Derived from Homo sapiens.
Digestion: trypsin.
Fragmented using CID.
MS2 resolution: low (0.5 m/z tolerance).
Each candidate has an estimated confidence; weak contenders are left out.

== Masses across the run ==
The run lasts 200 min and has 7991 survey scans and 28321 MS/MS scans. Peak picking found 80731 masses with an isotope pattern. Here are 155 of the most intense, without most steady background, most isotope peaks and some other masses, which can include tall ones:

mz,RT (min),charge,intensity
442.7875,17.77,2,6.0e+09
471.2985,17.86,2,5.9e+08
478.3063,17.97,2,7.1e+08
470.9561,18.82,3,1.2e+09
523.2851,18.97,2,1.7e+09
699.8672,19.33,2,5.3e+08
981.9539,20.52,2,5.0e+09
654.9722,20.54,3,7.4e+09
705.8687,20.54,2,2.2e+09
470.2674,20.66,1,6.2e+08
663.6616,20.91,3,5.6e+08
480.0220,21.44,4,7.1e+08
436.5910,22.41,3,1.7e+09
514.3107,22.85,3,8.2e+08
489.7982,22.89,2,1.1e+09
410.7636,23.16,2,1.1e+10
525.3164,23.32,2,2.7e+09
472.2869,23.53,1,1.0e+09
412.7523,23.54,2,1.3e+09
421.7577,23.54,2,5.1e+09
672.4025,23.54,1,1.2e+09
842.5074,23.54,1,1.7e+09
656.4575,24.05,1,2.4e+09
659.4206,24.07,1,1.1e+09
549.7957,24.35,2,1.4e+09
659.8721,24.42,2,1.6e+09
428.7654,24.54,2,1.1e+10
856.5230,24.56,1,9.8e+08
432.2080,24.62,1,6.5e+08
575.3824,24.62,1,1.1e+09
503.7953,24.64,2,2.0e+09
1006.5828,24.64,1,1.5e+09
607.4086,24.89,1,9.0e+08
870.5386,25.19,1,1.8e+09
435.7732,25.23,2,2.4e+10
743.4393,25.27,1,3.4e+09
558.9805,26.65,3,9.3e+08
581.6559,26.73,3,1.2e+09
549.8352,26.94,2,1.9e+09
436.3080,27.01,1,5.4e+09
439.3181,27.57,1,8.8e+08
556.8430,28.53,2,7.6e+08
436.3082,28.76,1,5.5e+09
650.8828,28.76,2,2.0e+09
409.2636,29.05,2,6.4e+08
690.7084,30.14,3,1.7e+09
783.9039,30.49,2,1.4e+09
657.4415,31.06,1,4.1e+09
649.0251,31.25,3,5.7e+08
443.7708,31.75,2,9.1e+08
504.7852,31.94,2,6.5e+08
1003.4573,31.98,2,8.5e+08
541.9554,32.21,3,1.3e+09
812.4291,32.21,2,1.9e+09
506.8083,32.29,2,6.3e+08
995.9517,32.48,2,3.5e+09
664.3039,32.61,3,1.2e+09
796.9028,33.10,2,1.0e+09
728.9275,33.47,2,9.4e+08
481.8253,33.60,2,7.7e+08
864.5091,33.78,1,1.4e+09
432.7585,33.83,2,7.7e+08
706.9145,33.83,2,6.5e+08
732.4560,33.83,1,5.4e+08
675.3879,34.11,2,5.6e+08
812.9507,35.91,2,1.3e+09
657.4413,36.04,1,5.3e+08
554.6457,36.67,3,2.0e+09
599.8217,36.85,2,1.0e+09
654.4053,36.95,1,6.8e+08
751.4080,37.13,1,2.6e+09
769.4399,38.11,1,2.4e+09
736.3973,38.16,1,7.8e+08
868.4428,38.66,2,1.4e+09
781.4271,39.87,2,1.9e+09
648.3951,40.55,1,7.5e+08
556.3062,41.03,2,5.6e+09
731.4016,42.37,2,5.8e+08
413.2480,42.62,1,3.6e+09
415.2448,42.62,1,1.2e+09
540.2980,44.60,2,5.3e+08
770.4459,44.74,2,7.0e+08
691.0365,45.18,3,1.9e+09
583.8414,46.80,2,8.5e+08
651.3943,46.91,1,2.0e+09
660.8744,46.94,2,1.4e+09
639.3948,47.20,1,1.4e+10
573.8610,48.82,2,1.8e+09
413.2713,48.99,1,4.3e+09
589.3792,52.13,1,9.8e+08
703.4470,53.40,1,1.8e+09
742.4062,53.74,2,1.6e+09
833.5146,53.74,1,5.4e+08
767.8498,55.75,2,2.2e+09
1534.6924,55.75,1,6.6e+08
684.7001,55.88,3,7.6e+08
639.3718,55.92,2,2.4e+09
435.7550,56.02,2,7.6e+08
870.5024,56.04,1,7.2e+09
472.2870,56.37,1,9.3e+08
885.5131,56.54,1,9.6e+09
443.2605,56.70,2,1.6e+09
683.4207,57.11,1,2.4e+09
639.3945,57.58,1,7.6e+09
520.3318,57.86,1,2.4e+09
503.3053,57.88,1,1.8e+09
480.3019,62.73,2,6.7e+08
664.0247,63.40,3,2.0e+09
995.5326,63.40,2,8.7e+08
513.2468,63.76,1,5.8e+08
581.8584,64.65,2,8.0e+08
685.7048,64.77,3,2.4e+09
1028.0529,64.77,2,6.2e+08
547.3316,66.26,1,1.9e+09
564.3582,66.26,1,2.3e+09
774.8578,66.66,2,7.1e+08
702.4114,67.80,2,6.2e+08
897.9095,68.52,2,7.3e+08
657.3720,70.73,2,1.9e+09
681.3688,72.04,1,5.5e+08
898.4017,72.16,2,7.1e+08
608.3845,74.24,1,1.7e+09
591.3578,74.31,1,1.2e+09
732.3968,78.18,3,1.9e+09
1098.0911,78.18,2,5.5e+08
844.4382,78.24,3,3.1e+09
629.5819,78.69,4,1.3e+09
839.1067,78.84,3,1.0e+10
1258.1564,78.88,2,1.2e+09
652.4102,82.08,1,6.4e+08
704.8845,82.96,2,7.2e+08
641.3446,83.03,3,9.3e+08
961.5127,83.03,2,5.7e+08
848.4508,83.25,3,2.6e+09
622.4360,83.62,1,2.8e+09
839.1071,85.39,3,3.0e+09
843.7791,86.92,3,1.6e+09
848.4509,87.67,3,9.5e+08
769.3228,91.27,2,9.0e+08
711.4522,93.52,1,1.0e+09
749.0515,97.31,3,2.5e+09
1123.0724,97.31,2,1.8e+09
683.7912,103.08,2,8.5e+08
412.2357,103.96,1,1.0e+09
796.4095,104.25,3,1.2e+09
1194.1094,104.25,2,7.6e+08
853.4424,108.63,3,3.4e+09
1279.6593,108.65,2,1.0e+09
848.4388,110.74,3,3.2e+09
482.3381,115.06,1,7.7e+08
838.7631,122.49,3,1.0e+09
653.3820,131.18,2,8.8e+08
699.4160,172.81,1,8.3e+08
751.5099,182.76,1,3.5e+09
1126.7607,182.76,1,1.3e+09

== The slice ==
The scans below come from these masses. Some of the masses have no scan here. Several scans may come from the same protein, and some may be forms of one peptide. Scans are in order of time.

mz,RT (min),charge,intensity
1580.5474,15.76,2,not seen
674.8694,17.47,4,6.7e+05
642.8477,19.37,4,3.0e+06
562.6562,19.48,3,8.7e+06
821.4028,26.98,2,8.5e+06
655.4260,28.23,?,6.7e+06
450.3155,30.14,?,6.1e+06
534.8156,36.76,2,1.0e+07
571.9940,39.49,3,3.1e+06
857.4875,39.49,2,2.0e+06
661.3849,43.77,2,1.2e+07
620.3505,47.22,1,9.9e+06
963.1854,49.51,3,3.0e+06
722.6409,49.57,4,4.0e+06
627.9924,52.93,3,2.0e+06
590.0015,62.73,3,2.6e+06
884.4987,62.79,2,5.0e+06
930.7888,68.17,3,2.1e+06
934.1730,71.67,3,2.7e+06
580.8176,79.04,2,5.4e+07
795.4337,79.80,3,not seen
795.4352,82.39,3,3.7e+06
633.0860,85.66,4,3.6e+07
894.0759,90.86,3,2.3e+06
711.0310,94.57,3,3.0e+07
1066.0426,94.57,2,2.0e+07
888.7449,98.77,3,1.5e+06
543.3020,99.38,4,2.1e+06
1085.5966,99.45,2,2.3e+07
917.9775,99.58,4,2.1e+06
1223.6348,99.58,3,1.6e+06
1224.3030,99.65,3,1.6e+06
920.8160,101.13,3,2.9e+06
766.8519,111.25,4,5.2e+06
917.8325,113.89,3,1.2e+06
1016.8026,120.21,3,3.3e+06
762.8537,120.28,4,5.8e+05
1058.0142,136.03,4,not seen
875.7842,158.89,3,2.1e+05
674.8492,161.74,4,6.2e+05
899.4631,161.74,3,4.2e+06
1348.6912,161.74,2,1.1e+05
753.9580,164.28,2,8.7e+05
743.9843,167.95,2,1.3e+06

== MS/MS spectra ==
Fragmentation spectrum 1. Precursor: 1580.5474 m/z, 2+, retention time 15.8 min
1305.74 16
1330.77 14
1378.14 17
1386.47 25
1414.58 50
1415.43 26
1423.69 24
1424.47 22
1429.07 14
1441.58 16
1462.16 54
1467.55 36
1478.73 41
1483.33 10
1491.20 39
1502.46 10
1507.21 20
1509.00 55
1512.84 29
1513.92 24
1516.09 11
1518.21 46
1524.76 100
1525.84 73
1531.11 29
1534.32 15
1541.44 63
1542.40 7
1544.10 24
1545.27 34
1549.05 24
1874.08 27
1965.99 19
Peptide call: unknown

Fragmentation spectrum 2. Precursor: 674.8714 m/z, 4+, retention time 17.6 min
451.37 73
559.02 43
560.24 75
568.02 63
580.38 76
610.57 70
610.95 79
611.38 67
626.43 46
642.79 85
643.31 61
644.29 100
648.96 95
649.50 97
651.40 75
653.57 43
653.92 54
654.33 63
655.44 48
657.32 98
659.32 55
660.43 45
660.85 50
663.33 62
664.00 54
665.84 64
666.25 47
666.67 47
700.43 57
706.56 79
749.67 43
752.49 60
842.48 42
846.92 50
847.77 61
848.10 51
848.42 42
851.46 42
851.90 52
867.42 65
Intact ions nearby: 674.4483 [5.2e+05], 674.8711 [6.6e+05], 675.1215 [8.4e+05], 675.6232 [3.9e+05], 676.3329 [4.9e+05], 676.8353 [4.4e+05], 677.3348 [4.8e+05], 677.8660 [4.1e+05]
Peptide call: (tmtpro)-KK(tmtpro)PEEEGSAHQDTAEK(tmtpro) 0.35; alternatively K(tmtpro)K(tmtpro)PEEEGSAHQDTAEK(tmtpro) 0.30
The fragments leave the site open.
Protein: Targeting protein for Xklp2 (TPX2, Q9ULW0), if the peptide is right
Peak labels (first sequence): 451.37: y1; 580.38: y2; 651.40: y3; 752.49: y4; 851.46: b10++; 867.42: y5

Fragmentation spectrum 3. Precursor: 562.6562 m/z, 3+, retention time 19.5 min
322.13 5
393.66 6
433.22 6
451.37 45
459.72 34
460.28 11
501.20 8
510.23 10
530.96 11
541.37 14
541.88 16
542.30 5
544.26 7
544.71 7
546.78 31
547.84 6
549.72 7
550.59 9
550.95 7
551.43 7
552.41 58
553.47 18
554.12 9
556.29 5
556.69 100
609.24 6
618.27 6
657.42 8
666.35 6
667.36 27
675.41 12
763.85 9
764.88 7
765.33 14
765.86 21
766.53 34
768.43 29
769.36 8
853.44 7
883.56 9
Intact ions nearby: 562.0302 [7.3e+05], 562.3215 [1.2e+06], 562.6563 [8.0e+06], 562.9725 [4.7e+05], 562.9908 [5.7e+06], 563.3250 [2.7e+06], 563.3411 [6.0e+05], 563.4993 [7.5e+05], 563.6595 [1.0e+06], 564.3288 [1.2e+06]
Peptide call: (tmtpro)-KIEQDTDTK(tmtpro) 0.50; alternatively K(tmtpro)IEQDTDTK(tmtpro) 0.45
The fragments leave the site open.
Protein: Insulin-like growth factor 2 mRNA-binding protein 3 (IGF2BP3, O00425)
Peak labels (first sequence): 451.37: y1; 459.72: b5++; 510.23: b6++; 552.41: y2; 553.47: y2 isotope; 556.69: precursor-H2O+++; 657.42: b3-H2O; 667.36: y3; 675.41: b3; 768.43: y4; 769.36: y4 isotope; 883.56: y5

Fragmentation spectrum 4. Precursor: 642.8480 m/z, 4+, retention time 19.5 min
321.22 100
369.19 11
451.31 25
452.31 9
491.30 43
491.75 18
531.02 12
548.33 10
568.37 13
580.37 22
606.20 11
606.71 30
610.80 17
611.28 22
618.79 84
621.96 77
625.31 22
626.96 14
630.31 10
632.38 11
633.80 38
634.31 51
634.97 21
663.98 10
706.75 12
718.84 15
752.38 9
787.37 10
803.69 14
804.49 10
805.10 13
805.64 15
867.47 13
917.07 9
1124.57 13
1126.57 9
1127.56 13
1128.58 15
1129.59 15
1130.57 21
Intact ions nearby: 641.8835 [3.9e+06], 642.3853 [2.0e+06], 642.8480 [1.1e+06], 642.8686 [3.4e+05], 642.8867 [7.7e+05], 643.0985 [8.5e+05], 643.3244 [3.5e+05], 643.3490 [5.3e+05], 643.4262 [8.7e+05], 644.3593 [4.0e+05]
Peptide call: (tmtpro)-K(tmtpro)PEEEGSAHQDTAEK(tmtpro) 0.99
Protein: Targeting protein for Xklp2 (TPX2, Q9ULW0)
Peak labels: 369.19: b1++; 451.31: y1; 452.31: y1 isotope; 580.37: y2; 611.28: b5++ or y14+++; 634.31: y3-NH3 or b12-H2O+++; 663.98: b13+++; 718.84: b8++; 752.38: y4; 787.37: b9++; 803.69: y12++; 867.47: y5

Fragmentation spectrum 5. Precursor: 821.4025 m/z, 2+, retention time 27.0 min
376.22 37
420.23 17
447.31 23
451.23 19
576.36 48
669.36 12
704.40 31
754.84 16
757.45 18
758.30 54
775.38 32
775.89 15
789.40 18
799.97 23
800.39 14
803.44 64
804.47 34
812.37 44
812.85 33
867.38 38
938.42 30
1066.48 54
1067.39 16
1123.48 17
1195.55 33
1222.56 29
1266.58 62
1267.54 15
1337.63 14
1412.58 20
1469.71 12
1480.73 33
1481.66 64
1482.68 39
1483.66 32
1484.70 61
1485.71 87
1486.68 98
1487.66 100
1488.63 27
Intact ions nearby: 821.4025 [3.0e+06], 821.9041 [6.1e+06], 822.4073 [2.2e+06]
Peptide call: (tmtpro)-AAEQAGC(cam)MVSASR 0.99
Protein: Peroxisomal leader peptide-processing protease (TYSND1, Q2T9J0)
Peak labels: 376.22: b1; 420.23: y4; 447.31: b2; 576.36: b3; 704.40: b4; 757.45: b5-H2O; 775.38: b5; 812.37: precursor-H2O++; 867.38: y8; 938.42: y9; 1066.48: y10; 1067.39: y10 isotope; 1123.48: b8; 1195.55: y11; 1222.56: b9; 1266.58: y12; 1267.54: y12 isotope

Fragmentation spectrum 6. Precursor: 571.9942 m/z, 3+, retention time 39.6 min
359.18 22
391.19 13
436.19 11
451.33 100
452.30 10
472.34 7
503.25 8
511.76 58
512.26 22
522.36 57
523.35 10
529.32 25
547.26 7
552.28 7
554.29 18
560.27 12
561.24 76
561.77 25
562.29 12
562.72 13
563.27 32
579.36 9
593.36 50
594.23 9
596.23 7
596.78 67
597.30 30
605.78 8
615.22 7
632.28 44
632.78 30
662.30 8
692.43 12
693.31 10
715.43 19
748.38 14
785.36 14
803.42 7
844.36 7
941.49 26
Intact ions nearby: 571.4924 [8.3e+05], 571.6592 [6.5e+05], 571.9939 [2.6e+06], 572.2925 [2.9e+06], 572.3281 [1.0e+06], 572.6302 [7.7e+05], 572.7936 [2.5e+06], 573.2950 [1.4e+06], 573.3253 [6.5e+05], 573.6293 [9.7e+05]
Peptide call: (tmtpro)-AIEEQM(ox)VAAK(tmtpro) 0.90
Protein: RNA cytidine acetyltransferase (NAT10, Q9H0A0)
Peak labels: 451.33: y1; 452.30: y1 isotope; 511.76: b6++; 522.36: y2; 523.35: y2 isotope; 552.28: b7-H2O++; 561.24: b7++; 593.36: y3; 594.23: y3 isotope; 596.78: b8++; 632.28: b9++; 692.43: y4

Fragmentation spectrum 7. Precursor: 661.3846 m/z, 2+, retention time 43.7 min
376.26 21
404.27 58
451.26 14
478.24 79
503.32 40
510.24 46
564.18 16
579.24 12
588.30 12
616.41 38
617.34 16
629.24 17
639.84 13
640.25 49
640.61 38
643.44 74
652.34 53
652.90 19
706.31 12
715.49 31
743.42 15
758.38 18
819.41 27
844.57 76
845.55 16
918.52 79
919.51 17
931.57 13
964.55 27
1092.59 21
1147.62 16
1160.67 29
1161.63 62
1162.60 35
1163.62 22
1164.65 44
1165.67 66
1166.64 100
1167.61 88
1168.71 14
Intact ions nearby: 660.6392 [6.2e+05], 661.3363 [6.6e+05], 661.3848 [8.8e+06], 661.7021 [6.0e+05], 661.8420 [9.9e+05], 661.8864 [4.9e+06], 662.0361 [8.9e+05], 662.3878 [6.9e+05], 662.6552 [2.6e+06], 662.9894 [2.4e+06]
Peptide call: (tmtpro)-VVLVESSER 0.99
Protein: Protoporphyrinogen oxidase (PPOX, P50336)
Peak labels: 376.26: a1; 404.27: b1; 478.24: y4; 503.32: b2; 588.30: a3; 616.41: b3; 617.34: b3 isotope; 652.34: precursor-H2O++; 706.31: y6; 715.49: b4; 819.41: y7; 844.57: b5; 845.55: b5 isotope; 918.52: y8; 919.51: y8 isotope; 931.57: b6; 1147.62: b8

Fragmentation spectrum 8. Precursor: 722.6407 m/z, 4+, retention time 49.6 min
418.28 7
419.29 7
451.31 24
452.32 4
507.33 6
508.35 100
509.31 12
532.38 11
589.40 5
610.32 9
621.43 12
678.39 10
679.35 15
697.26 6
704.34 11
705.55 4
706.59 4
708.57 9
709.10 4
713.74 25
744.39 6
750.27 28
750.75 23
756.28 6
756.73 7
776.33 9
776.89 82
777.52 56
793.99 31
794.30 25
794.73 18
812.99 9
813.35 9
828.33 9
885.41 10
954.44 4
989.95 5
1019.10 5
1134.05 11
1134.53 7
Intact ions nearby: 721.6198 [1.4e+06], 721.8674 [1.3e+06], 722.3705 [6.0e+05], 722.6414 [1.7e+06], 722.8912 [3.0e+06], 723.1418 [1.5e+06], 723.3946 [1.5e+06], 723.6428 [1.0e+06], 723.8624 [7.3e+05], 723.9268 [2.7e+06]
Peptide call: (tmtpro)-DSEK(tmtpro)ENQIPEEAGSSGLGK(tmtpro) 0.90
Protein: PCNA-associated factor (PCLAF, Q15004)
Peak labels: 451.31: y1; 452.32: y1 isotope; 507.33: b2; 508.35: y2; 509.31: y2 isotope; 621.43: y3; 678.39: y4; 776.89: b8++; 794.73: y17+++; 954.44: b11++; 989.95: b12++; 1134.05: b16++

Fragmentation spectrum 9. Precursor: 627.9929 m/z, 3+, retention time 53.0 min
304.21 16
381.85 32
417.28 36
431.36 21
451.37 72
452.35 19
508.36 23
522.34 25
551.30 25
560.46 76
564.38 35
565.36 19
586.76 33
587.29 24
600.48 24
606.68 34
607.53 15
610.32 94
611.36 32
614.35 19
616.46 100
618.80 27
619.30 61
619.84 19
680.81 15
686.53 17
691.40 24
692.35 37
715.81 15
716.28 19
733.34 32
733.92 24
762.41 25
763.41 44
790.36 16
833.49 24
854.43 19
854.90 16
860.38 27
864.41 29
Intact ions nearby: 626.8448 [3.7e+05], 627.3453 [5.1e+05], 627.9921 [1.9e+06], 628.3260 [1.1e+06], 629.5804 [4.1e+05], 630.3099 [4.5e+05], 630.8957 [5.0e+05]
Peptide call: (tmtpro)-GLSEAAGQTAQM(ox)LER 0.99
Protein: Chromosome-associated kinesin KIF4A (KIF4A, O95239)
Peak labels: 304.21: y2; 417.28: y3; 551.30: b9-H2O++; 560.46: b9++; 564.38: y4; 691.40: b4; 692.35: y5; 733.34: b12++; 762.41: b5; 763.41: y6; 833.49: b6; 854.43: b14++; 864.41: y7

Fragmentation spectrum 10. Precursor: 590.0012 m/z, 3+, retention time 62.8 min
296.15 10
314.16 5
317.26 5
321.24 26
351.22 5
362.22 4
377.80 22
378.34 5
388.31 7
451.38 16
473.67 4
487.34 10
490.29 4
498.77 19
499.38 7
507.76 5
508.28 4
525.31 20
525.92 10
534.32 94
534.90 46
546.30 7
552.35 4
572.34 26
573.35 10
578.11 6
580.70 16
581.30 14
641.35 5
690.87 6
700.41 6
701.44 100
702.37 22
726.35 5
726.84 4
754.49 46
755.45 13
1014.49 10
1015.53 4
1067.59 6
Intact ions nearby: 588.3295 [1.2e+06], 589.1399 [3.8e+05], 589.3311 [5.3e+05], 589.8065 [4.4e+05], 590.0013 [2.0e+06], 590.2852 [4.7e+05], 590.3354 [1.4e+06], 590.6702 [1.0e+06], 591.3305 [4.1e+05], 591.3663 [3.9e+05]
Peptide call: (tmtpro)-GPLEPSEPAVVAAAR 0.99
Protein: DNA-3-methyladenine glycosylase (MPG, P29372)
Peak labels: 317.26: y3; 362.22: b1; 377.80: y8++; 388.31: y4; 487.34: y5; 498.77: b7-H2O++; 507.76: b7++; 525.31: y11-H2O++; 534.32: y11++; 572.34: b3; 573.35: b3 isotope; 641.35: b10++; 690.87: b11++; 701.44: b4; 702.37: b4 isotope; 726.35: b12++; 754.49: y8; 755.45: y8 isotope; 1014.49: b7; 1015.53: b7 isotope; 1067.59: y11

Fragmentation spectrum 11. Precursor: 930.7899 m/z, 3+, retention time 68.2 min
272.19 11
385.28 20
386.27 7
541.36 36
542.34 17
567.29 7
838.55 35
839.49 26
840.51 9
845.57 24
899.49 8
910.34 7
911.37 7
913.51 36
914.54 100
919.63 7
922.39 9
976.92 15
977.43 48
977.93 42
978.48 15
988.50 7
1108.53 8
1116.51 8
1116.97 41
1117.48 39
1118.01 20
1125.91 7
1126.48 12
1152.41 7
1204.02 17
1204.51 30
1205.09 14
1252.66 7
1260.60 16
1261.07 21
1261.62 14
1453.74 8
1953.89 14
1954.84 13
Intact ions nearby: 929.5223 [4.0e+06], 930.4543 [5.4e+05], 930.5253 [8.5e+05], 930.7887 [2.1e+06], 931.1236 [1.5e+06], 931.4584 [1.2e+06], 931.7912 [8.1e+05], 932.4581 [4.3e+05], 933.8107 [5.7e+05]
Peptide call: (tmtpro)-TYSM(ox)GGAYTAEQENEPTVGVIPR 0.90
Protein: Chromosome-associated kinesin KIF4A (KIF4A, O95239)
Peak labels: 272.19: y2; 385.28: y3; 386.27: y3 isotope; 541.36: y5 or a2; 838.55: y8; 899.49: b6-H2O; 976.92: b15++; 988.50: b7; 1116.97: b18-H2O++; 1125.91: b18++; 1204.02: b20++; 1252.66: b9; 1260.60: b21++

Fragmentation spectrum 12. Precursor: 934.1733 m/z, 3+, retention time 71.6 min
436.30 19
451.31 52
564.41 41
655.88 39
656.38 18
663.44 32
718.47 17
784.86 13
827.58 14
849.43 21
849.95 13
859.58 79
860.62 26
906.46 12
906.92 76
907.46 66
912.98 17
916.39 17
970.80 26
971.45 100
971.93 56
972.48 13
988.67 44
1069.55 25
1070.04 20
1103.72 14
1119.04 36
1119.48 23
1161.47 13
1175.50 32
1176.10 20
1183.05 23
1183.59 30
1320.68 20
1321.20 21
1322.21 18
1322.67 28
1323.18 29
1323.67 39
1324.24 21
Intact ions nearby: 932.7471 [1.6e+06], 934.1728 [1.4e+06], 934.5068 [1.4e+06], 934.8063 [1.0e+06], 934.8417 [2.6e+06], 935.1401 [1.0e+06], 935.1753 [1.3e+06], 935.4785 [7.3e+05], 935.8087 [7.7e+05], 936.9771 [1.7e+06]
Peptide call: (tmtpro)-MPTK(tmtpro)EDEEEDEPVVIK(tmtpro) 0.99
Protein: Targeting protein for Xklp2 (TPX2, Q9ULW0)
Peak labels: 436.30: b1; 451.31: y1; 564.41: y2; 655.88: b6++; 663.44: y3; 784.86: b8++; 849.43: b9++; 859.58: y5; 860.62: y5 isotope; 906.92: b10++; 971.45: b11++; 988.67: y6; 1069.55: b13++; 1103.72: y7; 1119.04: b14++; 1175.50: b15++; 1183.59: y15++

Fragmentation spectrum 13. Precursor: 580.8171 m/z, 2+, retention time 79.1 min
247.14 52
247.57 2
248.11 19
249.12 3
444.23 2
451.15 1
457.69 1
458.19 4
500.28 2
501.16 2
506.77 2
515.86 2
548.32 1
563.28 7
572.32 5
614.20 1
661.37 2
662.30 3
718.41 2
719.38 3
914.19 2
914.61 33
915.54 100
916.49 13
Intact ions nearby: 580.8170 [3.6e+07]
Peptide call: (tmtpro)-QDLGPVPM 0.98
Protein: HLA class II histocompatibility antigen gamma chain (CD74, P04233)
Peak labels: 247.14: y2; 500.28: y5; 548.32: b2; 661.37: b3; 718.41: b4; 914.61: b6

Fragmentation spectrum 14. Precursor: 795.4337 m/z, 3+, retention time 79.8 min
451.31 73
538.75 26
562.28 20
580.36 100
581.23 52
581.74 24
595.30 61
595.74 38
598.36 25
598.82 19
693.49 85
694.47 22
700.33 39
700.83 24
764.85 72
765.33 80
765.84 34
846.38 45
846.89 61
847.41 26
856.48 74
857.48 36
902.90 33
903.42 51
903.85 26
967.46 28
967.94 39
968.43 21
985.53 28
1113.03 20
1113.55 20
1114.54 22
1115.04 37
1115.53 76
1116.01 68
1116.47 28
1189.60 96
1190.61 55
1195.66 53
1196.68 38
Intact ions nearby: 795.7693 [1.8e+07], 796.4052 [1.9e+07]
Peptide call: (tmtpro)-GRN(deam)EEQGIPLEYLEK(tmtpro) 0.60; alternatively (tmtpro)-GRNEEQ(deam)GIPLEYLEK(tmtpro) 0.35
The fragments leave the site open.
Protein: Deoxycytidine kinase (DCK, P27707)
Peak labels (first sequence): 451.31: y1; 538.75: b7++; 562.28: y2-H2O; 580.36: y2; 595.30: b8++; 598.36: y7++; 693.49: y3; 694.47: y3 isotope; 700.33: b10++; 765.33: b11++; 846.89: b12++; 856.48: y4; 857.48: y4 isotope; 903.42: b13++; 967.94: b14++; 985.53: y5; 1189.60: b8; 1190.61: b8 isotope; 1195.66: y7; 1196.68: y7 isotope

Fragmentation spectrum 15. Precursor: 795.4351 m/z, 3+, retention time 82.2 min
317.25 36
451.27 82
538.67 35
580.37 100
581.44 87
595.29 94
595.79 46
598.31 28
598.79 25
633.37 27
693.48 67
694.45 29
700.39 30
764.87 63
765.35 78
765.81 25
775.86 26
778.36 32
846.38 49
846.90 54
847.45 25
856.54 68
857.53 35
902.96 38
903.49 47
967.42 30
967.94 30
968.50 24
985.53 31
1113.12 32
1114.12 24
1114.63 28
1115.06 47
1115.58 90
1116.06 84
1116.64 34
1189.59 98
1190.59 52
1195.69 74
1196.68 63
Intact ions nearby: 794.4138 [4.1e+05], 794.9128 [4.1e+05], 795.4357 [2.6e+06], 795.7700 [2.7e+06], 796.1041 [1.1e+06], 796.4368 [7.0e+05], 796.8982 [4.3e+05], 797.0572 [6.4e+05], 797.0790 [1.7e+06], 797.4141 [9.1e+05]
Peptide call: (tmtpro)-GRN(deam)EEQGIPLEYLEK(tmtpro) 0.80; alternatively (tmtpro)-GRNEEQ(deam)GIPLEYLEK(tmtpro) 0.15
The fragments leave the site open.
Protein: Deoxycytidine kinase (DCK, P27707)
Peak labels (first sequence): 317.25: b3++; 451.27: y1; 538.67: b7++; 580.37: y2; 595.29: b8++; 598.31: y7++; 633.37: b3; 693.48: y3; 694.45: y3 isotope; 700.39: b10++; 765.35: b11++; 846.90: b12++; 856.54: y4; 857.53: y4 isotope; 902.96: b13++; 967.94: b14++; 985.53: y5; 1189.59: b8; 1190.59: b8 isotope; 1195.69: y7; 1196.68: y7 isotope

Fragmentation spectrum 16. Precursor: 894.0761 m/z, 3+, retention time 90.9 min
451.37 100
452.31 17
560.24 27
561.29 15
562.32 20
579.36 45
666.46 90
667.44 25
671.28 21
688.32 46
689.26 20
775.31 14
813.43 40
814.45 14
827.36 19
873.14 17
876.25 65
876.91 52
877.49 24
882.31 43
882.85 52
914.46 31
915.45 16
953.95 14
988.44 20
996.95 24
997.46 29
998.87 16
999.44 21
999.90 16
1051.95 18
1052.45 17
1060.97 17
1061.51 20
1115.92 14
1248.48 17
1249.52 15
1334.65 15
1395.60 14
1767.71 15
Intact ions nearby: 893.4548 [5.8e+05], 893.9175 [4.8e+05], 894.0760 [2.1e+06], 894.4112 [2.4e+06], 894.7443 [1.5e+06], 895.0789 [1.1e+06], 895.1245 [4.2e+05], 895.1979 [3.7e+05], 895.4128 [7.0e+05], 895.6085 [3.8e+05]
Peptide call: WC(cam)NVQSTQDEFEELTM(ox)SQK(tmtpro) 0.99
Protein: Deoxycytidine kinase (DCK, P27707)
Peak labels: 451.37: y1; 452.31: y1 isotope; 560.24: b4; 562.32: y2-NH3; 579.36: y2; 666.46: y3; 667.44: y3 isotope; 671.28: b5-NH3; 688.32: b5; 689.26: b5 isotope; 775.31: b6; 813.43: y4; 814.45: y4 isotope; 827.36: b13++; 876.25: b7; 914.46: y5; 915.45: y5 isotope; 953.95: y13++; 988.44: y14-NH3++ or y14-H2O++; 997.46: y14++; 998.87: b16-H2O++; 1052.45: y15-NH3++ or y15-H2O++; 1060.97: y15++; 1115.92: b18++; 1248.48: b10; 1249.52: b10 isotope; 1395.60: b11

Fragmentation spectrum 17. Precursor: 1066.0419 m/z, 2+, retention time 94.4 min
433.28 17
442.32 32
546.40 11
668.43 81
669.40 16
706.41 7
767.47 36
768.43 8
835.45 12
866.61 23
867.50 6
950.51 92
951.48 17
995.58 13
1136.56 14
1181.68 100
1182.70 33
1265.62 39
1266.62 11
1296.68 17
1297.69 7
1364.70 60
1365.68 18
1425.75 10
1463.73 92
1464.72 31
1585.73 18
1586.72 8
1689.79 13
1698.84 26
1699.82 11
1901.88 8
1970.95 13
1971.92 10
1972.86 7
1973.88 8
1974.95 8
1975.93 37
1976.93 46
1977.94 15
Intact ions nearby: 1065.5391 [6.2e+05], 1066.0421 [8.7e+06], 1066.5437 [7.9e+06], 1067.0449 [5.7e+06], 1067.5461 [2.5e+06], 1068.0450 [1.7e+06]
Peptide call: (tmtpro)-QLC(cam)EDWEVVPEPVAR 0.99
Protein: Deoxycytidine kinase (DCK, P27707)
Peak labels: 433.28: b1; 442.32: y4; 546.40: b2; 668.43: y6; 669.40: y6 isotope; 706.41: b3; 767.47: y7; 768.43: y7 isotope; 835.45: b4; 866.61: y8; 867.50: y8 isotope; 950.51: b5; 951.48: b5 isotope; 995.58: y9; 1136.56: b6; 1181.68: y10; 1182.70: y10 isotope; 1265.62: b7; 1266.62: b7 isotope; 1296.68: y11; 1297.69: y11 isotope; 1364.70: b8; 1365.68: b8 isotope; 1425.75: y12; 1463.73: b9; 1464.72: b9 isotope; 1585.73: y13; 1586.72: y13 isotope; 1689.79: b11; 1698.84: y14; 1699.82: y14 isotope

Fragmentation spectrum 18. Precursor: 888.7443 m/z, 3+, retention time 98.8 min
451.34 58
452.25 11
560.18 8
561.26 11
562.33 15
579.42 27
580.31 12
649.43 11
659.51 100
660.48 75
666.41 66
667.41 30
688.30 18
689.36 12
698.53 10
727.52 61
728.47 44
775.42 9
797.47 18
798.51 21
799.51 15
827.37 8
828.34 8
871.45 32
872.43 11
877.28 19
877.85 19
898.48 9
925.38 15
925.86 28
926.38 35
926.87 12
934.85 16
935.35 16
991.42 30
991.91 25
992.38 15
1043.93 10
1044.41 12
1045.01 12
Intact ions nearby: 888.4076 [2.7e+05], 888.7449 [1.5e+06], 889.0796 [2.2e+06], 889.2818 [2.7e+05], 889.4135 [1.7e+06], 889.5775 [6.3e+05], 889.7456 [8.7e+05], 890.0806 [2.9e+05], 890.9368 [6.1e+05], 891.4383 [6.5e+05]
Compared with scan 16, this peptide measures about 16.00 Da lighter. The peaks in common include scan 16's b5, b6, b13++, y1, y2 and y3. Moved by the same mass: scan 16's y4 to 797.47, y5 to 898.48.
Peptide call: WC(cam)NVQSTQDEFEELTMSQK(tmtpro) 0.90
Protein: Deoxycytidine kinase (DCK, P27707)
Peak labels: 451.34: y1; 452.25: y1 isotope; 560.18: b4 or b9++; 562.33: y2-NH3; 579.42: y2; 580.31: y2 isotope; 649.43: y3-NH3; 666.41: y3; 667.41: y3 isotope; 688.30: b5; 698.53: b11++; 775.42: b6; 797.47: y4; 827.37: b13++; 898.48: y5; 925.38: b15-H2O++

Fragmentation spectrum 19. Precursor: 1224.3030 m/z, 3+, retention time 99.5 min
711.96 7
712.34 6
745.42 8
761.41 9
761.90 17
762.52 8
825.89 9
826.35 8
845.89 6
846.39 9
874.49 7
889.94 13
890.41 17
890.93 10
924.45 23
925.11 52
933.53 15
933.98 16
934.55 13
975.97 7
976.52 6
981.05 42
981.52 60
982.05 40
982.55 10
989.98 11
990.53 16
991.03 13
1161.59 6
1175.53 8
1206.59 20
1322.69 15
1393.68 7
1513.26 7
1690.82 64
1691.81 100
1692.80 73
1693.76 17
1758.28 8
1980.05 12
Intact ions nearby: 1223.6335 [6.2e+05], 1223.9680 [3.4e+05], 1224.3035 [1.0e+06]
Peptide call: (tmtpro)-EAEK(tmtpro)ENLVEQSIPSNAC(cam)SSLEVEAAISR via the M+2 peak 0.80; alternatively (tmtpro)-EAEK(tmtpro)EN(deam)LVEQSIPSNAC(cam)SSLEVEAAISR via the M+1 peak 0.05
Either deamidation, or the instrument picked a heavier isotope.
Protein: Targeting protein for Xklp2 (TPX2, Q9ULW0)
Peak labels (first sequence): 711.96: b7++; 745.42: y7; 761.90: b8++; 825.89: b9++; 846.39: y16++; 874.49: y8; 890.41: b10++; 933.98: b11++; 990.53: b12++; 1161.59: y11; 1690.82: y16

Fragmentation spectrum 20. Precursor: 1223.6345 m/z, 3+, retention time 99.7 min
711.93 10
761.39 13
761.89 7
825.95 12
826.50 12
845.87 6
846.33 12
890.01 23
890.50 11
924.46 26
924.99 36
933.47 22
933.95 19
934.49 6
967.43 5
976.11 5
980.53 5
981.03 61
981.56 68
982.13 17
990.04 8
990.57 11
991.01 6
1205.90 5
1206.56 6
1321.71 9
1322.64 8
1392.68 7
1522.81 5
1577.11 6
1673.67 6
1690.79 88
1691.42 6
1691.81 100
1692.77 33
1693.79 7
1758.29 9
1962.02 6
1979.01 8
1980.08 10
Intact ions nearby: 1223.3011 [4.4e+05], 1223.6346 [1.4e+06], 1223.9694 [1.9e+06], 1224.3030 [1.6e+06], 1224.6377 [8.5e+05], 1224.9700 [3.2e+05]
Peptide call: (tmtpro)-EAEK(tmtpro)ENLVEQSIPSNAC(cam)SSLEVEAAISR 0.90
Protein: Targeting protein for Xklp2 (TPX2, Q9ULW0)
Peak labels: 711.93: b7++; 761.39: b8++; 825.95: b9++; 846.33: y16++; 890.01: b10++; 924.46: b11-H2O++; 933.47: b11++; 990.04: b12++; 1321.71: y12; 1322.64: y12 isotope; 1392.68: y13; 1577.11: b23++; 1673.67: y16-NH3; 1690.79: y16; 1962.02: b12-NH3; 1979.01: b12; 1980.08: b12 isotope

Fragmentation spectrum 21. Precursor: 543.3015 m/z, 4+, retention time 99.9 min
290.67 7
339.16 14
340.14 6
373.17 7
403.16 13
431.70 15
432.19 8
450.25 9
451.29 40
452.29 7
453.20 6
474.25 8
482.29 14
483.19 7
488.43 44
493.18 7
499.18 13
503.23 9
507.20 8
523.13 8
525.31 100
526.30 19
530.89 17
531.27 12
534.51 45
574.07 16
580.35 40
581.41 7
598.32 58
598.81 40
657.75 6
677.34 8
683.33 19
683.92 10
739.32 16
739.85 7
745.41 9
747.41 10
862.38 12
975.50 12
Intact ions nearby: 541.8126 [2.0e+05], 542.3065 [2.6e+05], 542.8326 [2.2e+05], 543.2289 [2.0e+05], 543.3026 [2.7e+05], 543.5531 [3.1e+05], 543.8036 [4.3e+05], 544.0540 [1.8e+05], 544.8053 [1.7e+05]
Peptide call: (tmtpro)-NEEQGIPLEYLEK(tmtpro) 0.99
Protein: Deoxycytidine kinase (DCK, P27707)
Peak labels: 290.67: y2++; 431.70: b5++; 451.29: y1; 452.29: y1 isotope; 488.43: b6++; 493.18: y5++; 531.27: b2-NH3; 580.35: y2; 581.41: y2 isotope; 598.32: y7++; 657.75: b9++; 677.34: b3; 683.33: y9++; 739.32: b10++; 747.41: y10++; 862.38: b5; 975.50: b6

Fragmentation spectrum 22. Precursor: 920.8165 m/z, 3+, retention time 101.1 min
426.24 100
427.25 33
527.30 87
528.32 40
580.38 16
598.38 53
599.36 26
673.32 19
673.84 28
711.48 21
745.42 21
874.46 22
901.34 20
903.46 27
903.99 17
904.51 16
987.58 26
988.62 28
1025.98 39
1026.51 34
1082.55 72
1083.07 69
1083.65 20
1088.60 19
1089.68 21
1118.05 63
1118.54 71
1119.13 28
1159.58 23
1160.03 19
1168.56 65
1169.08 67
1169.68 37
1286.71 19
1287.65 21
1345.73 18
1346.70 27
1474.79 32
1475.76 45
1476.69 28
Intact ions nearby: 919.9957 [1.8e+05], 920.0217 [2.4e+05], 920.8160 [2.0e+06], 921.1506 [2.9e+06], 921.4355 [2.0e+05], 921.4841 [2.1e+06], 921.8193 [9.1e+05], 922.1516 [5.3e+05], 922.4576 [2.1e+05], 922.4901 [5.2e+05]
Peptide call: (tmtpro)-QQAIELTQEEPYSDIIATPGPR 0.99
Protein: Double-strand-break repair protein rad21 homolog (RAD21, O60216)
Peak labels: 426.24: y4; 427.25: y4 isotope; 527.30: y5; 528.32: y5 isotope; 580.38: y6-H2O; 598.38: y6; 599.36: y6 isotope; 673.32: b9++; 711.48: y7; 745.42: b4; 874.46: b5; 987.58: b6; 1025.98: b15++; 1026.51: y10; 1082.55: b16++; 1088.60: b7; 1118.05: b17++; 1159.58: b18-H2O++ or b18-NH3++; 1168.56: b18++; 1286.71: y12; 1345.73: b9; 1474.79: b10

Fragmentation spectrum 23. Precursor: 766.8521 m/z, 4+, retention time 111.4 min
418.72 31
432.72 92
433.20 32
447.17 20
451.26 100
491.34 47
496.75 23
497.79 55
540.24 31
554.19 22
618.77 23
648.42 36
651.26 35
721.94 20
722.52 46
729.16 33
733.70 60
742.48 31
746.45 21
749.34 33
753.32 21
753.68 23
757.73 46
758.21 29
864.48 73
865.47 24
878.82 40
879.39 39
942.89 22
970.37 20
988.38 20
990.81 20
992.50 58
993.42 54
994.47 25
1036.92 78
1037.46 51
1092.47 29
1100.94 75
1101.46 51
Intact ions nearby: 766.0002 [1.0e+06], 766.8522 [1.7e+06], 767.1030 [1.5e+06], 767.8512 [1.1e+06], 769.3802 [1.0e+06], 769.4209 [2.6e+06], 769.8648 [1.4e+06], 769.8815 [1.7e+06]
Peptide call: (tmtpro)-WC(cam)NVQSTQDEFEELTM(ox)S(ph)QK(tmtpro) 0.95
Protein: Deoxycytidine kinase (DCK, P27707)
Peak labels: 447.17: y4++; 451.26: y1; 491.34: b1; 496.75: b5++; 497.79: y5++; 554.19: y6++; 618.77: y7++; 648.42: y3-H3PO4; 651.26: b2; 742.48: precursor-H3PO4++++; 746.45: y3; 864.48: b4; 865.47: b4 isotope; 878.82: y11++; 942.89: y12++; 970.37: b13-H2O++; 992.50: b5; 994.47: y5; 1036.92: y14++; 1092.47: y15-NH3++ or y15-H2O++; 1100.94: y15++

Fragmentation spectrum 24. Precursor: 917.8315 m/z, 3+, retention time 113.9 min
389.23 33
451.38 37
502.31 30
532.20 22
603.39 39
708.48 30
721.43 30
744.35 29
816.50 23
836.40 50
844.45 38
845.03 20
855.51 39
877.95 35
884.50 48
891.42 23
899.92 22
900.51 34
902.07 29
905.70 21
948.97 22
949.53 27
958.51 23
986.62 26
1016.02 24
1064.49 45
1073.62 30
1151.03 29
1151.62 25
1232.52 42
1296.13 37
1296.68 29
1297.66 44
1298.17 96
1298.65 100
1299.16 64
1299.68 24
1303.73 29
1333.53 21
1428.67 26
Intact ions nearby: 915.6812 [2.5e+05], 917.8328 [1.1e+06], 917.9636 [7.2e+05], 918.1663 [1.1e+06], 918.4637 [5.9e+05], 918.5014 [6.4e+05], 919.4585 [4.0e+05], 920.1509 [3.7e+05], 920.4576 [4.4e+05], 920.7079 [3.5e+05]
Peptide call: (tmtpro)-TLSDDLDEAAK(tmtpro)EFQEK(tmtpro) 0.99
Protein: RNA cytidine acetyltransferase (NAT10, Q9H0A0)
Peak labels: 451.38: y1; 708.48: y3; 721.43: b4; 836.40: b5; 844.45: y9++; 855.51: y4; 884.50: b11++; 902.07: y10++; 948.97: b12++; 949.53: b6; 958.51: y11++; 1016.02: y12++; 1064.49: b7; 1073.62: y13++; 1151.03: b15++

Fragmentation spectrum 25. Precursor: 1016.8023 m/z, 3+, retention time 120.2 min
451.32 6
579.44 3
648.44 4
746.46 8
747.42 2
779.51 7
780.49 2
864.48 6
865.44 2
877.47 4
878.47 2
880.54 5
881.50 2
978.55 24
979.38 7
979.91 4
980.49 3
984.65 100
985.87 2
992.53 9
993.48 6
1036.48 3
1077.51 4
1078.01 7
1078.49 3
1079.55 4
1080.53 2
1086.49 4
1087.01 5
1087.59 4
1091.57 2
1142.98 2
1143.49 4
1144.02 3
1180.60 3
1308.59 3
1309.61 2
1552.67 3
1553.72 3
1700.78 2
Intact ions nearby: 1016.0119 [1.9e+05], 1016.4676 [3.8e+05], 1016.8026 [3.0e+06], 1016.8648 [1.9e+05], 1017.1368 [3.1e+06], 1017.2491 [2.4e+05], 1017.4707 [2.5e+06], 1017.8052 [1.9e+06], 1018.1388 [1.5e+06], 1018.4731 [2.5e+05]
Relative to scan 23, this peptide measures about 15.99 Da lighter. Recurring here: that scan's b4, b5, y1 and y3. Moved by the same mass: scan 23's y5 to 978.55.
Peptide call: (tmtpro)-WC(cam)NVQSTQDEFEELTMS(ph)QK(tmtpro) 0.98
Protein: Deoxycytidine kinase (DCK, P27707)
Peak labels: 451.32: y1; 579.44: y2; 648.44: y3-H3PO4; 746.46: y3; 779.51: y4-H3PO4; 780.49: y4-H3PO4 isotope; 864.48: b4; 865.44: b4 isotope; 877.47: y4; 878.47: y4 isotope; 880.54: y5-H3PO4; 881.50: y5-H3PO4 isotope; 978.55: y5; 992.53: b5; 993.48: b5 isotope; 1077.51: b15-H2O++; 1079.55: b6; 1080.53: b6 isotope; 1086.49: b15++; 1091.57: y6; 1180.60: b7; 1308.59: b8; 1309.61: b8 isotope; 1552.67: b10; 1553.72: b10 isotope

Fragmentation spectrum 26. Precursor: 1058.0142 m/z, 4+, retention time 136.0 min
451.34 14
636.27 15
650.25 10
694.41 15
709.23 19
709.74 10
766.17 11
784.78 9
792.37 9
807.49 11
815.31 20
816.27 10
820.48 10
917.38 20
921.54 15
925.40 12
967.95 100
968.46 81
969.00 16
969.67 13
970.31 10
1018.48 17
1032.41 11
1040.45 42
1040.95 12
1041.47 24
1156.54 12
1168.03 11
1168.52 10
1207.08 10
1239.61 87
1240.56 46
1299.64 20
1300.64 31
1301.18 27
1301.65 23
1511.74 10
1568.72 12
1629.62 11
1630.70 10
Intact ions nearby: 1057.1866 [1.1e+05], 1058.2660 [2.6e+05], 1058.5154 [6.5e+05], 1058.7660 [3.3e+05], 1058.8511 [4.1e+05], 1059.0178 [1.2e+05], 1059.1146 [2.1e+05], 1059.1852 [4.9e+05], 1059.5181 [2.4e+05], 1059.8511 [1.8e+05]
Peptide call: (tmtpro)-EGSAFEDDDM(ox)LVSTTTSNLLLESEQSTSNLNEK(tmtpro) 0.90
Protein: Double-strand-break repair protein rad21 homolog (RAD21, O60216)
Peak labels: 451.34: y1; 694.41: y3; 807.49: y4; 921.54: y5; 925.40: b6; 1040.45: b7; 1156.54: y18++; 1168.03: b19++; 1207.08: y19++; 1300.64: y21++; 1629.62: b12; 1630.70: b12 isotope

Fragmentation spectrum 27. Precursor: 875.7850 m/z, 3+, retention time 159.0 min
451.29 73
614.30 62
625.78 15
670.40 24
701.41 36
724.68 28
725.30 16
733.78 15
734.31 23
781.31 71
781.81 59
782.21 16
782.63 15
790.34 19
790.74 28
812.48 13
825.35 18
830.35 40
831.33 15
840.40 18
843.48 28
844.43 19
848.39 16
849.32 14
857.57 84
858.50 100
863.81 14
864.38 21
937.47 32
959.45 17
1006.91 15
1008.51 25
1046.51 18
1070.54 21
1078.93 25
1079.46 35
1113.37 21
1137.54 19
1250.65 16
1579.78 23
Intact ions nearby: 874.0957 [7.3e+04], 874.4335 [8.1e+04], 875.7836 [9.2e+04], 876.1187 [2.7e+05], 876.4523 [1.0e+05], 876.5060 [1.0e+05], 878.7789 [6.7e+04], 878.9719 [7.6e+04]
Peptide call: (tmtpro)-AFDDAIAELDTLSEESYK(tmtpro) 0.99
Protein: 14-3-3 protein epsilon (YWHAE, P62258)
Peak labels: 451.29: y1; 614.30: y2; 625.78: b9++; 701.41: y3; 734.31: b11++; 781.31: b12-H2O++; 790.74: b12++; 812.48: y4-H2O; 825.35: b13-H2O++ or b13-NH3++; 830.35: y4; 831.33: y4 isotope; 937.47: b6; 959.45: y5; 1006.91: b16++; 1008.51: b7; 1046.51: y6; 1078.93: b17-H2O++; 1137.54: b8; 1250.65: b9; 1579.78: b12

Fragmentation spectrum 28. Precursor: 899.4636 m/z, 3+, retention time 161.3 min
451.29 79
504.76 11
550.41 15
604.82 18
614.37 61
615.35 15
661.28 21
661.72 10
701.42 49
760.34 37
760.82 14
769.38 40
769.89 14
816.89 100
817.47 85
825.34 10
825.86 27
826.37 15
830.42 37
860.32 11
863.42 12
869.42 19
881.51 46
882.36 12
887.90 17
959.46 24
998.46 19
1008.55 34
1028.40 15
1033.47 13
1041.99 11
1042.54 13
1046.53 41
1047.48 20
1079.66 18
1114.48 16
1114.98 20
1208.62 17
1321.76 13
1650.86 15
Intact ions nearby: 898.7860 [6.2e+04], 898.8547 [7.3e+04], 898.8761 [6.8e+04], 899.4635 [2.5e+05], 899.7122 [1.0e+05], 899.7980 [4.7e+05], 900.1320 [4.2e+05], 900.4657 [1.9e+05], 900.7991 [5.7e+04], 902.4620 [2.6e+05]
Relative to scan 27, the neutral mass is about 71.04 Da heavier. Recurring here: that scan's y1, y2, y3, y4, y5 and y6. Moved by the same mass, divided by the ion's charge: scan 27's b6 to 1008.55 (b7 here), b7 to 1079.66 (b8 here), b8 to 1208.62 (b9 here), b9 to 1321.76 (b10 here), b9++ to 661.28 (b10++ here).
Peptide call: (tmtpro)-AAFDDAIAELDTLSEESYK(tmtpro) 0.99
Protein: 14-3-3 protein epsilon (YWHAE, P62258)
Peak labels: 451.29: y1; 504.76: b7++; 604.82: b9++; 614.37: y2; 615.35: y2 isotope; 661.28: b10++; 701.42: y3; 760.34: b12-H2O++; 769.38: b12++; 816.89: b13-H2O++; 825.86: b13++; 830.42: y4; 869.42: b14++; 959.46: y5; 998.46: b16++; 1008.55: b7; 1033.47: b17-H2O++ or b17-NH3++; 1041.99: b17++; 1046.53: y6; 1047.48: y6 isotope; 1079.66: b8; 1114.48: b18-H2O++; 1208.62: b9; 1321.76: b10; 1650.86: b13

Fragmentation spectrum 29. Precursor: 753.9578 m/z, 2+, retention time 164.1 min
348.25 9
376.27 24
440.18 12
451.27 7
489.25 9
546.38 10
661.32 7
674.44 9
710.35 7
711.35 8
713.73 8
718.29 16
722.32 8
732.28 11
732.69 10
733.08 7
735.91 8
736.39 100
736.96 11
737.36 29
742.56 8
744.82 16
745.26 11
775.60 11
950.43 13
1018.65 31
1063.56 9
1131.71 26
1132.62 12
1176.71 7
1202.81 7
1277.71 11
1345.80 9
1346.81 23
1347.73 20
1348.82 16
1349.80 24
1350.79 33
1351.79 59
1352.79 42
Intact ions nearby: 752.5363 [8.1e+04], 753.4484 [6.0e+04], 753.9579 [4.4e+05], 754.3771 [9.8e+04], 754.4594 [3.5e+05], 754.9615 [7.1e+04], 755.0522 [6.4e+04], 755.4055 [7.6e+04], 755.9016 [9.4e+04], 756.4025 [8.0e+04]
Peptide call: (tmtpro)-ALGWFALLGVR 0.99
Protein: Peroxisomal leader peptide-processing protease (TYSND1, Q2T9J0)
Peak labels: 348.25: a1; 376.27: b1; 489.25: b2; 546.38: b3; 732.28: b4; 744.82: precursor-H2O++; 775.60: y7; 950.43: b6; 1018.65: y9; 1063.56: b7; 1131.71: y10; 1132.62: y10 isotope; 1176.71: b8

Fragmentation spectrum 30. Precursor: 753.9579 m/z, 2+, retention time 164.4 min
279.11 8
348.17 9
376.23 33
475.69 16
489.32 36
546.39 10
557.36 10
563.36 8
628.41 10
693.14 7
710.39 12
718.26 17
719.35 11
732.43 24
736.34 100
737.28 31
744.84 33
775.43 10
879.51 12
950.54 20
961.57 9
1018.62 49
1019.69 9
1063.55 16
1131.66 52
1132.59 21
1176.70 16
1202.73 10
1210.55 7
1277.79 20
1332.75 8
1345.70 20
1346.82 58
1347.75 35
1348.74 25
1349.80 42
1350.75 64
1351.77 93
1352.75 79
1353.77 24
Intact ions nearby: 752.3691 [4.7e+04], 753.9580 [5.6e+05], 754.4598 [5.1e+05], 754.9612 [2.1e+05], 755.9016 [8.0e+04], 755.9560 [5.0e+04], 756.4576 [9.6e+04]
Same precursor as scan 29 and at about the same time. The peaks in common include scan 29's b3, b4, b6, b7, b8, y7, y9 and y10.
Peptide call: (tmtpro)-ALGWFALLGVR 0.99
Protein: Peroxisomal leader peptide-processing protease (TYSND1, Q2T9J0)
Peak labels: 279.11: y5++; 348.17: a1; 376.23: b1; 489.32: b2; 546.39: b3; 557.36: y5; 628.41: y6; 732.43: b4; 744.84: precursor-H2O++; 775.43: y7; 879.51: b5; 950.54: b6; 961.57: y8; 1018.62: y9; 1019.69: y9 isotope; 1063.55: b7; 1131.66: y10; 1132.59: y10 isotope; 1176.70: b8; 1332.75: b10

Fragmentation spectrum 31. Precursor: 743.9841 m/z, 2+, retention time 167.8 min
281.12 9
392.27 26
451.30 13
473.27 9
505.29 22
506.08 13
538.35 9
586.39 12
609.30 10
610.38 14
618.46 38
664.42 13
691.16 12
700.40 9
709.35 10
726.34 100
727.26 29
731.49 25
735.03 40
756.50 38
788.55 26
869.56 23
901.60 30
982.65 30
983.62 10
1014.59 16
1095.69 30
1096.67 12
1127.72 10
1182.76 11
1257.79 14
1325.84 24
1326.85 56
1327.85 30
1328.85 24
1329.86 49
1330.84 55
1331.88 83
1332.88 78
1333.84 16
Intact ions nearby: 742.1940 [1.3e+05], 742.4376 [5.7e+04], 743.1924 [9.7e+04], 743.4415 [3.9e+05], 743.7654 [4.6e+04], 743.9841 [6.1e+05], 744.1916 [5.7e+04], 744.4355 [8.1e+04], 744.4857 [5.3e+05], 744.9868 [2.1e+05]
Peptide call: (tmtpro)-SILLGLLLGAGR 0.99
Protein: Protoporphyrinogen oxidase (PPOX, P50336)
Peak labels: 392.27: b1; 473.27: y5; 505.29: b2; 586.39: y6; 618.46: b3; 731.49: b4; 735.03: precursor-H2O++; 756.50: y8; 788.55: b5; 869.56: y9; 901.60: b6; 982.65: y10; 983.62: y10 isotope; 1014.59: b7; 1095.69: y11; 1096.67: y11 isotope; 1127.72: b8

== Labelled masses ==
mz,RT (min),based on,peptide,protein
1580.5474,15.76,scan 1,no label,-
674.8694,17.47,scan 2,(tmtpro)-KK(tmtpro)PEEEGSAHQDTAEK(tmtpro) (only a guess),"TPX2, if the peptide is right"
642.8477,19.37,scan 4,(tmtpro)-K(tmtpro)PEEEGSAHQDTAEK(tmtpro),TPX2
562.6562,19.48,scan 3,(tmtpro)-KIEQDTDTK(tmtpro) (site uncertain),IGF2BP3
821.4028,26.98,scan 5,(tmtpro)-AAEQAGC(cam)MVSASR,TYSND1
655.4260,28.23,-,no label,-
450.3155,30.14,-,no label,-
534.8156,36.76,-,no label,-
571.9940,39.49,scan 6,(tmtpro)-AIEEQM(ox)VAAK(tmtpro),NAT10
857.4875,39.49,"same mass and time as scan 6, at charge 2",(tmtpro)-AIEEQM(ox)VAAK(tmtpro),NAT10
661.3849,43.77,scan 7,(tmtpro)-VVLVESSER,PPOX
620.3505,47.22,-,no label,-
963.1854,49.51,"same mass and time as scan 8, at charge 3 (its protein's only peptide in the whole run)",(tmtpro)-DSEK(tmtpro)ENQIPEEAGSSGLGK(tmtpro),PCLAF (rests on one peptide)
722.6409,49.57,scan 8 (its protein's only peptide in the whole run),(tmtpro)-DSEK(tmtpro)ENQIPEEAGSSGLGK(tmtpro),PCLAF (rests on one peptide)
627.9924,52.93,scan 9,(tmtpro)-GLSEAAGQTAQM(ox)LER,KIF4A
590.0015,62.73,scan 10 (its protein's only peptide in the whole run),(tmtpro)-GPLEPSEPAVVAAAR,MPG (rests on one peptide)
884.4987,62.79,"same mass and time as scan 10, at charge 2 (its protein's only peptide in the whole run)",(tmtpro)-GPLEPSEPAVVAAAR,MPG (rests on one peptide)
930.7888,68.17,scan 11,(tmtpro)-TYSM(ox)GGAYTAEQENEPTVGVIPR,KIF4A
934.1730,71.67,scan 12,(tmtpro)-MPTK(tmtpro)EDEEEDEPVVIK(tmtpro),TPX2
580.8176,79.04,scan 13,(tmtpro)-QDLGPVPM,CD74
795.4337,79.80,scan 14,(tmtpro)-GRN(deam)EEQGIPLEYLEK(tmtpro) (site uncertain),DCK
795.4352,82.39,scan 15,(tmtpro)-GRN(deam)EEQGIPLEYLEK(tmtpro) (site uncertain),DCK
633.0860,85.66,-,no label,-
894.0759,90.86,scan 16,WC(cam)NVQSTQDEFEELTM(ox)SQK(tmtpro),DCK
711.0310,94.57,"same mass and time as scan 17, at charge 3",(tmtpro)-QLC(cam)EDWEVVPEPVAR,DCK
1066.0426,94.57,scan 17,(tmtpro)-QLC(cam)EDWEVVPEPVAR,DCK
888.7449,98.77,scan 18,WC(cam)NVQSTQDEFEELTMSQK(tmtpro),DCK
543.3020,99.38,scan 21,(tmtpro)-NEEQGIPLEYLEK(tmtpro),DCK
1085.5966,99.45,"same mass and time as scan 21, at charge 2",(tmtpro)-NEEQGIPLEYLEK(tmtpro),DCK
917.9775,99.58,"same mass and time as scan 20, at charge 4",(tmtpro)-EAEK(tmtpro)ENLVEQSIPSNAC(cam)SSLEVEAAISR,TPX2
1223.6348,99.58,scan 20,(tmtpro)-EAEK(tmtpro)ENLVEQSIPSNAC(cam)SSLEVEAAISR,TPX2
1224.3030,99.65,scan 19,(tmtpro)-EAEK(tmtpro)ENLVEQSIPSNAC(cam)SSLEVEAAISR via the M+2 peak (uncertain),TPX2
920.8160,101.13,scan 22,(tmtpro)-QQAIELTQEEPYSDIIATPGPR,RAD21
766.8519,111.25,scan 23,(tmtpro)-WC(cam)NVQSTQDEFEELTM(ox)S(ph)QK(tmtpro),DCK
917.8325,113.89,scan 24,(tmtpro)-TLSDDLDEAAK(tmtpro)EFQEK(tmtpro),NAT10
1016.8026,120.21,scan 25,(tmtpro)-WC(cam)NVQSTQDEFEELTMS(ph)QK(tmtpro),DCK
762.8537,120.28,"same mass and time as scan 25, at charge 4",(tmtpro)-WC(cam)NVQSTQDEFEELTMS(ph)QK(tmtpro),DCK
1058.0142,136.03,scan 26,(tmtpro)-EGSAFEDDDM(ox)LVSTTTSNLLLESEQSTSNLNEK(tmtpro),RAD21
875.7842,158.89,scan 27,(tmtpro)-AFDDAIAELDTLSEESYK(tmtpro),YWHAE
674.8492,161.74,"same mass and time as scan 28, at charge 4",(tmtpro)-AAFDDAIAELDTLSEESYK(tmtpro),YWHAE
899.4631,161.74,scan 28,(tmtpro)-AAFDDAIAELDTLSEESYK(tmtpro),YWHAE
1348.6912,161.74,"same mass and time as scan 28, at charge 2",(tmtpro)-AAFDDAIAELDTLSEESYK(tmtpro),YWHAE
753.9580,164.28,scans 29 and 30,(tmtpro)-ALGWFALLGVR,TYSND1
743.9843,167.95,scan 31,(tmtpro)-SILLGLLLGAGR,PPOX

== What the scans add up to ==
- Scans 4, 12, 19 and 20: 3 peptides of Targeting protein for Xklp2 (TPX2, Q9ULW0). These scans cover residues 84-111, 168-182 and 497-512 of its 747 residues. Scan 2 may belong here too.
- Scans 5, 29 and 30: 2 peptides of Peroxisomal leader peptide-processing protease (TYSND1, Q2T9J0). These scans cover residues 11-23 and 181-191 of its 566 residues.
- Scans 6 and 24: 2 peptides of RNA cytidine acetyltransferase (NAT10, Q9H0A0). These scans cover residues 913-922 and 932-947 of its 1025 residues.
- Scans 7 and 31: 2 peptides of Protoporphyrinogen oxidase (PPOX, P50336). These scans cover residues 30-38 and 196-207 of its 477 residues.
- Scans 9 and 11: 2 peptides of Chromosome-associated kinesin KIF4A (KIF4A, O95239). These scans cover residues 95-117 and 405-419 of its 1232 residues.
- Scans 14, 15, 16, 17, 18, 21, 23 and 25: 4 peptides of Deoxycytidine kinase (DCK, P27707). These scans cover residues 43-76 and 193-207 of its 260 residues.
- Scans 22 and 26: 2 peptides of Double-strand-break repair protein rad21 homolog (RAD21, O60216). These scans cover residues 173-205 and 606-627 of its 631 residues.
- Scans 27 and 28: 2 peptides of 14-3-3 protein epsilon (YWHAE, P62258). These scans cover residues 197-215 of its 255 residues.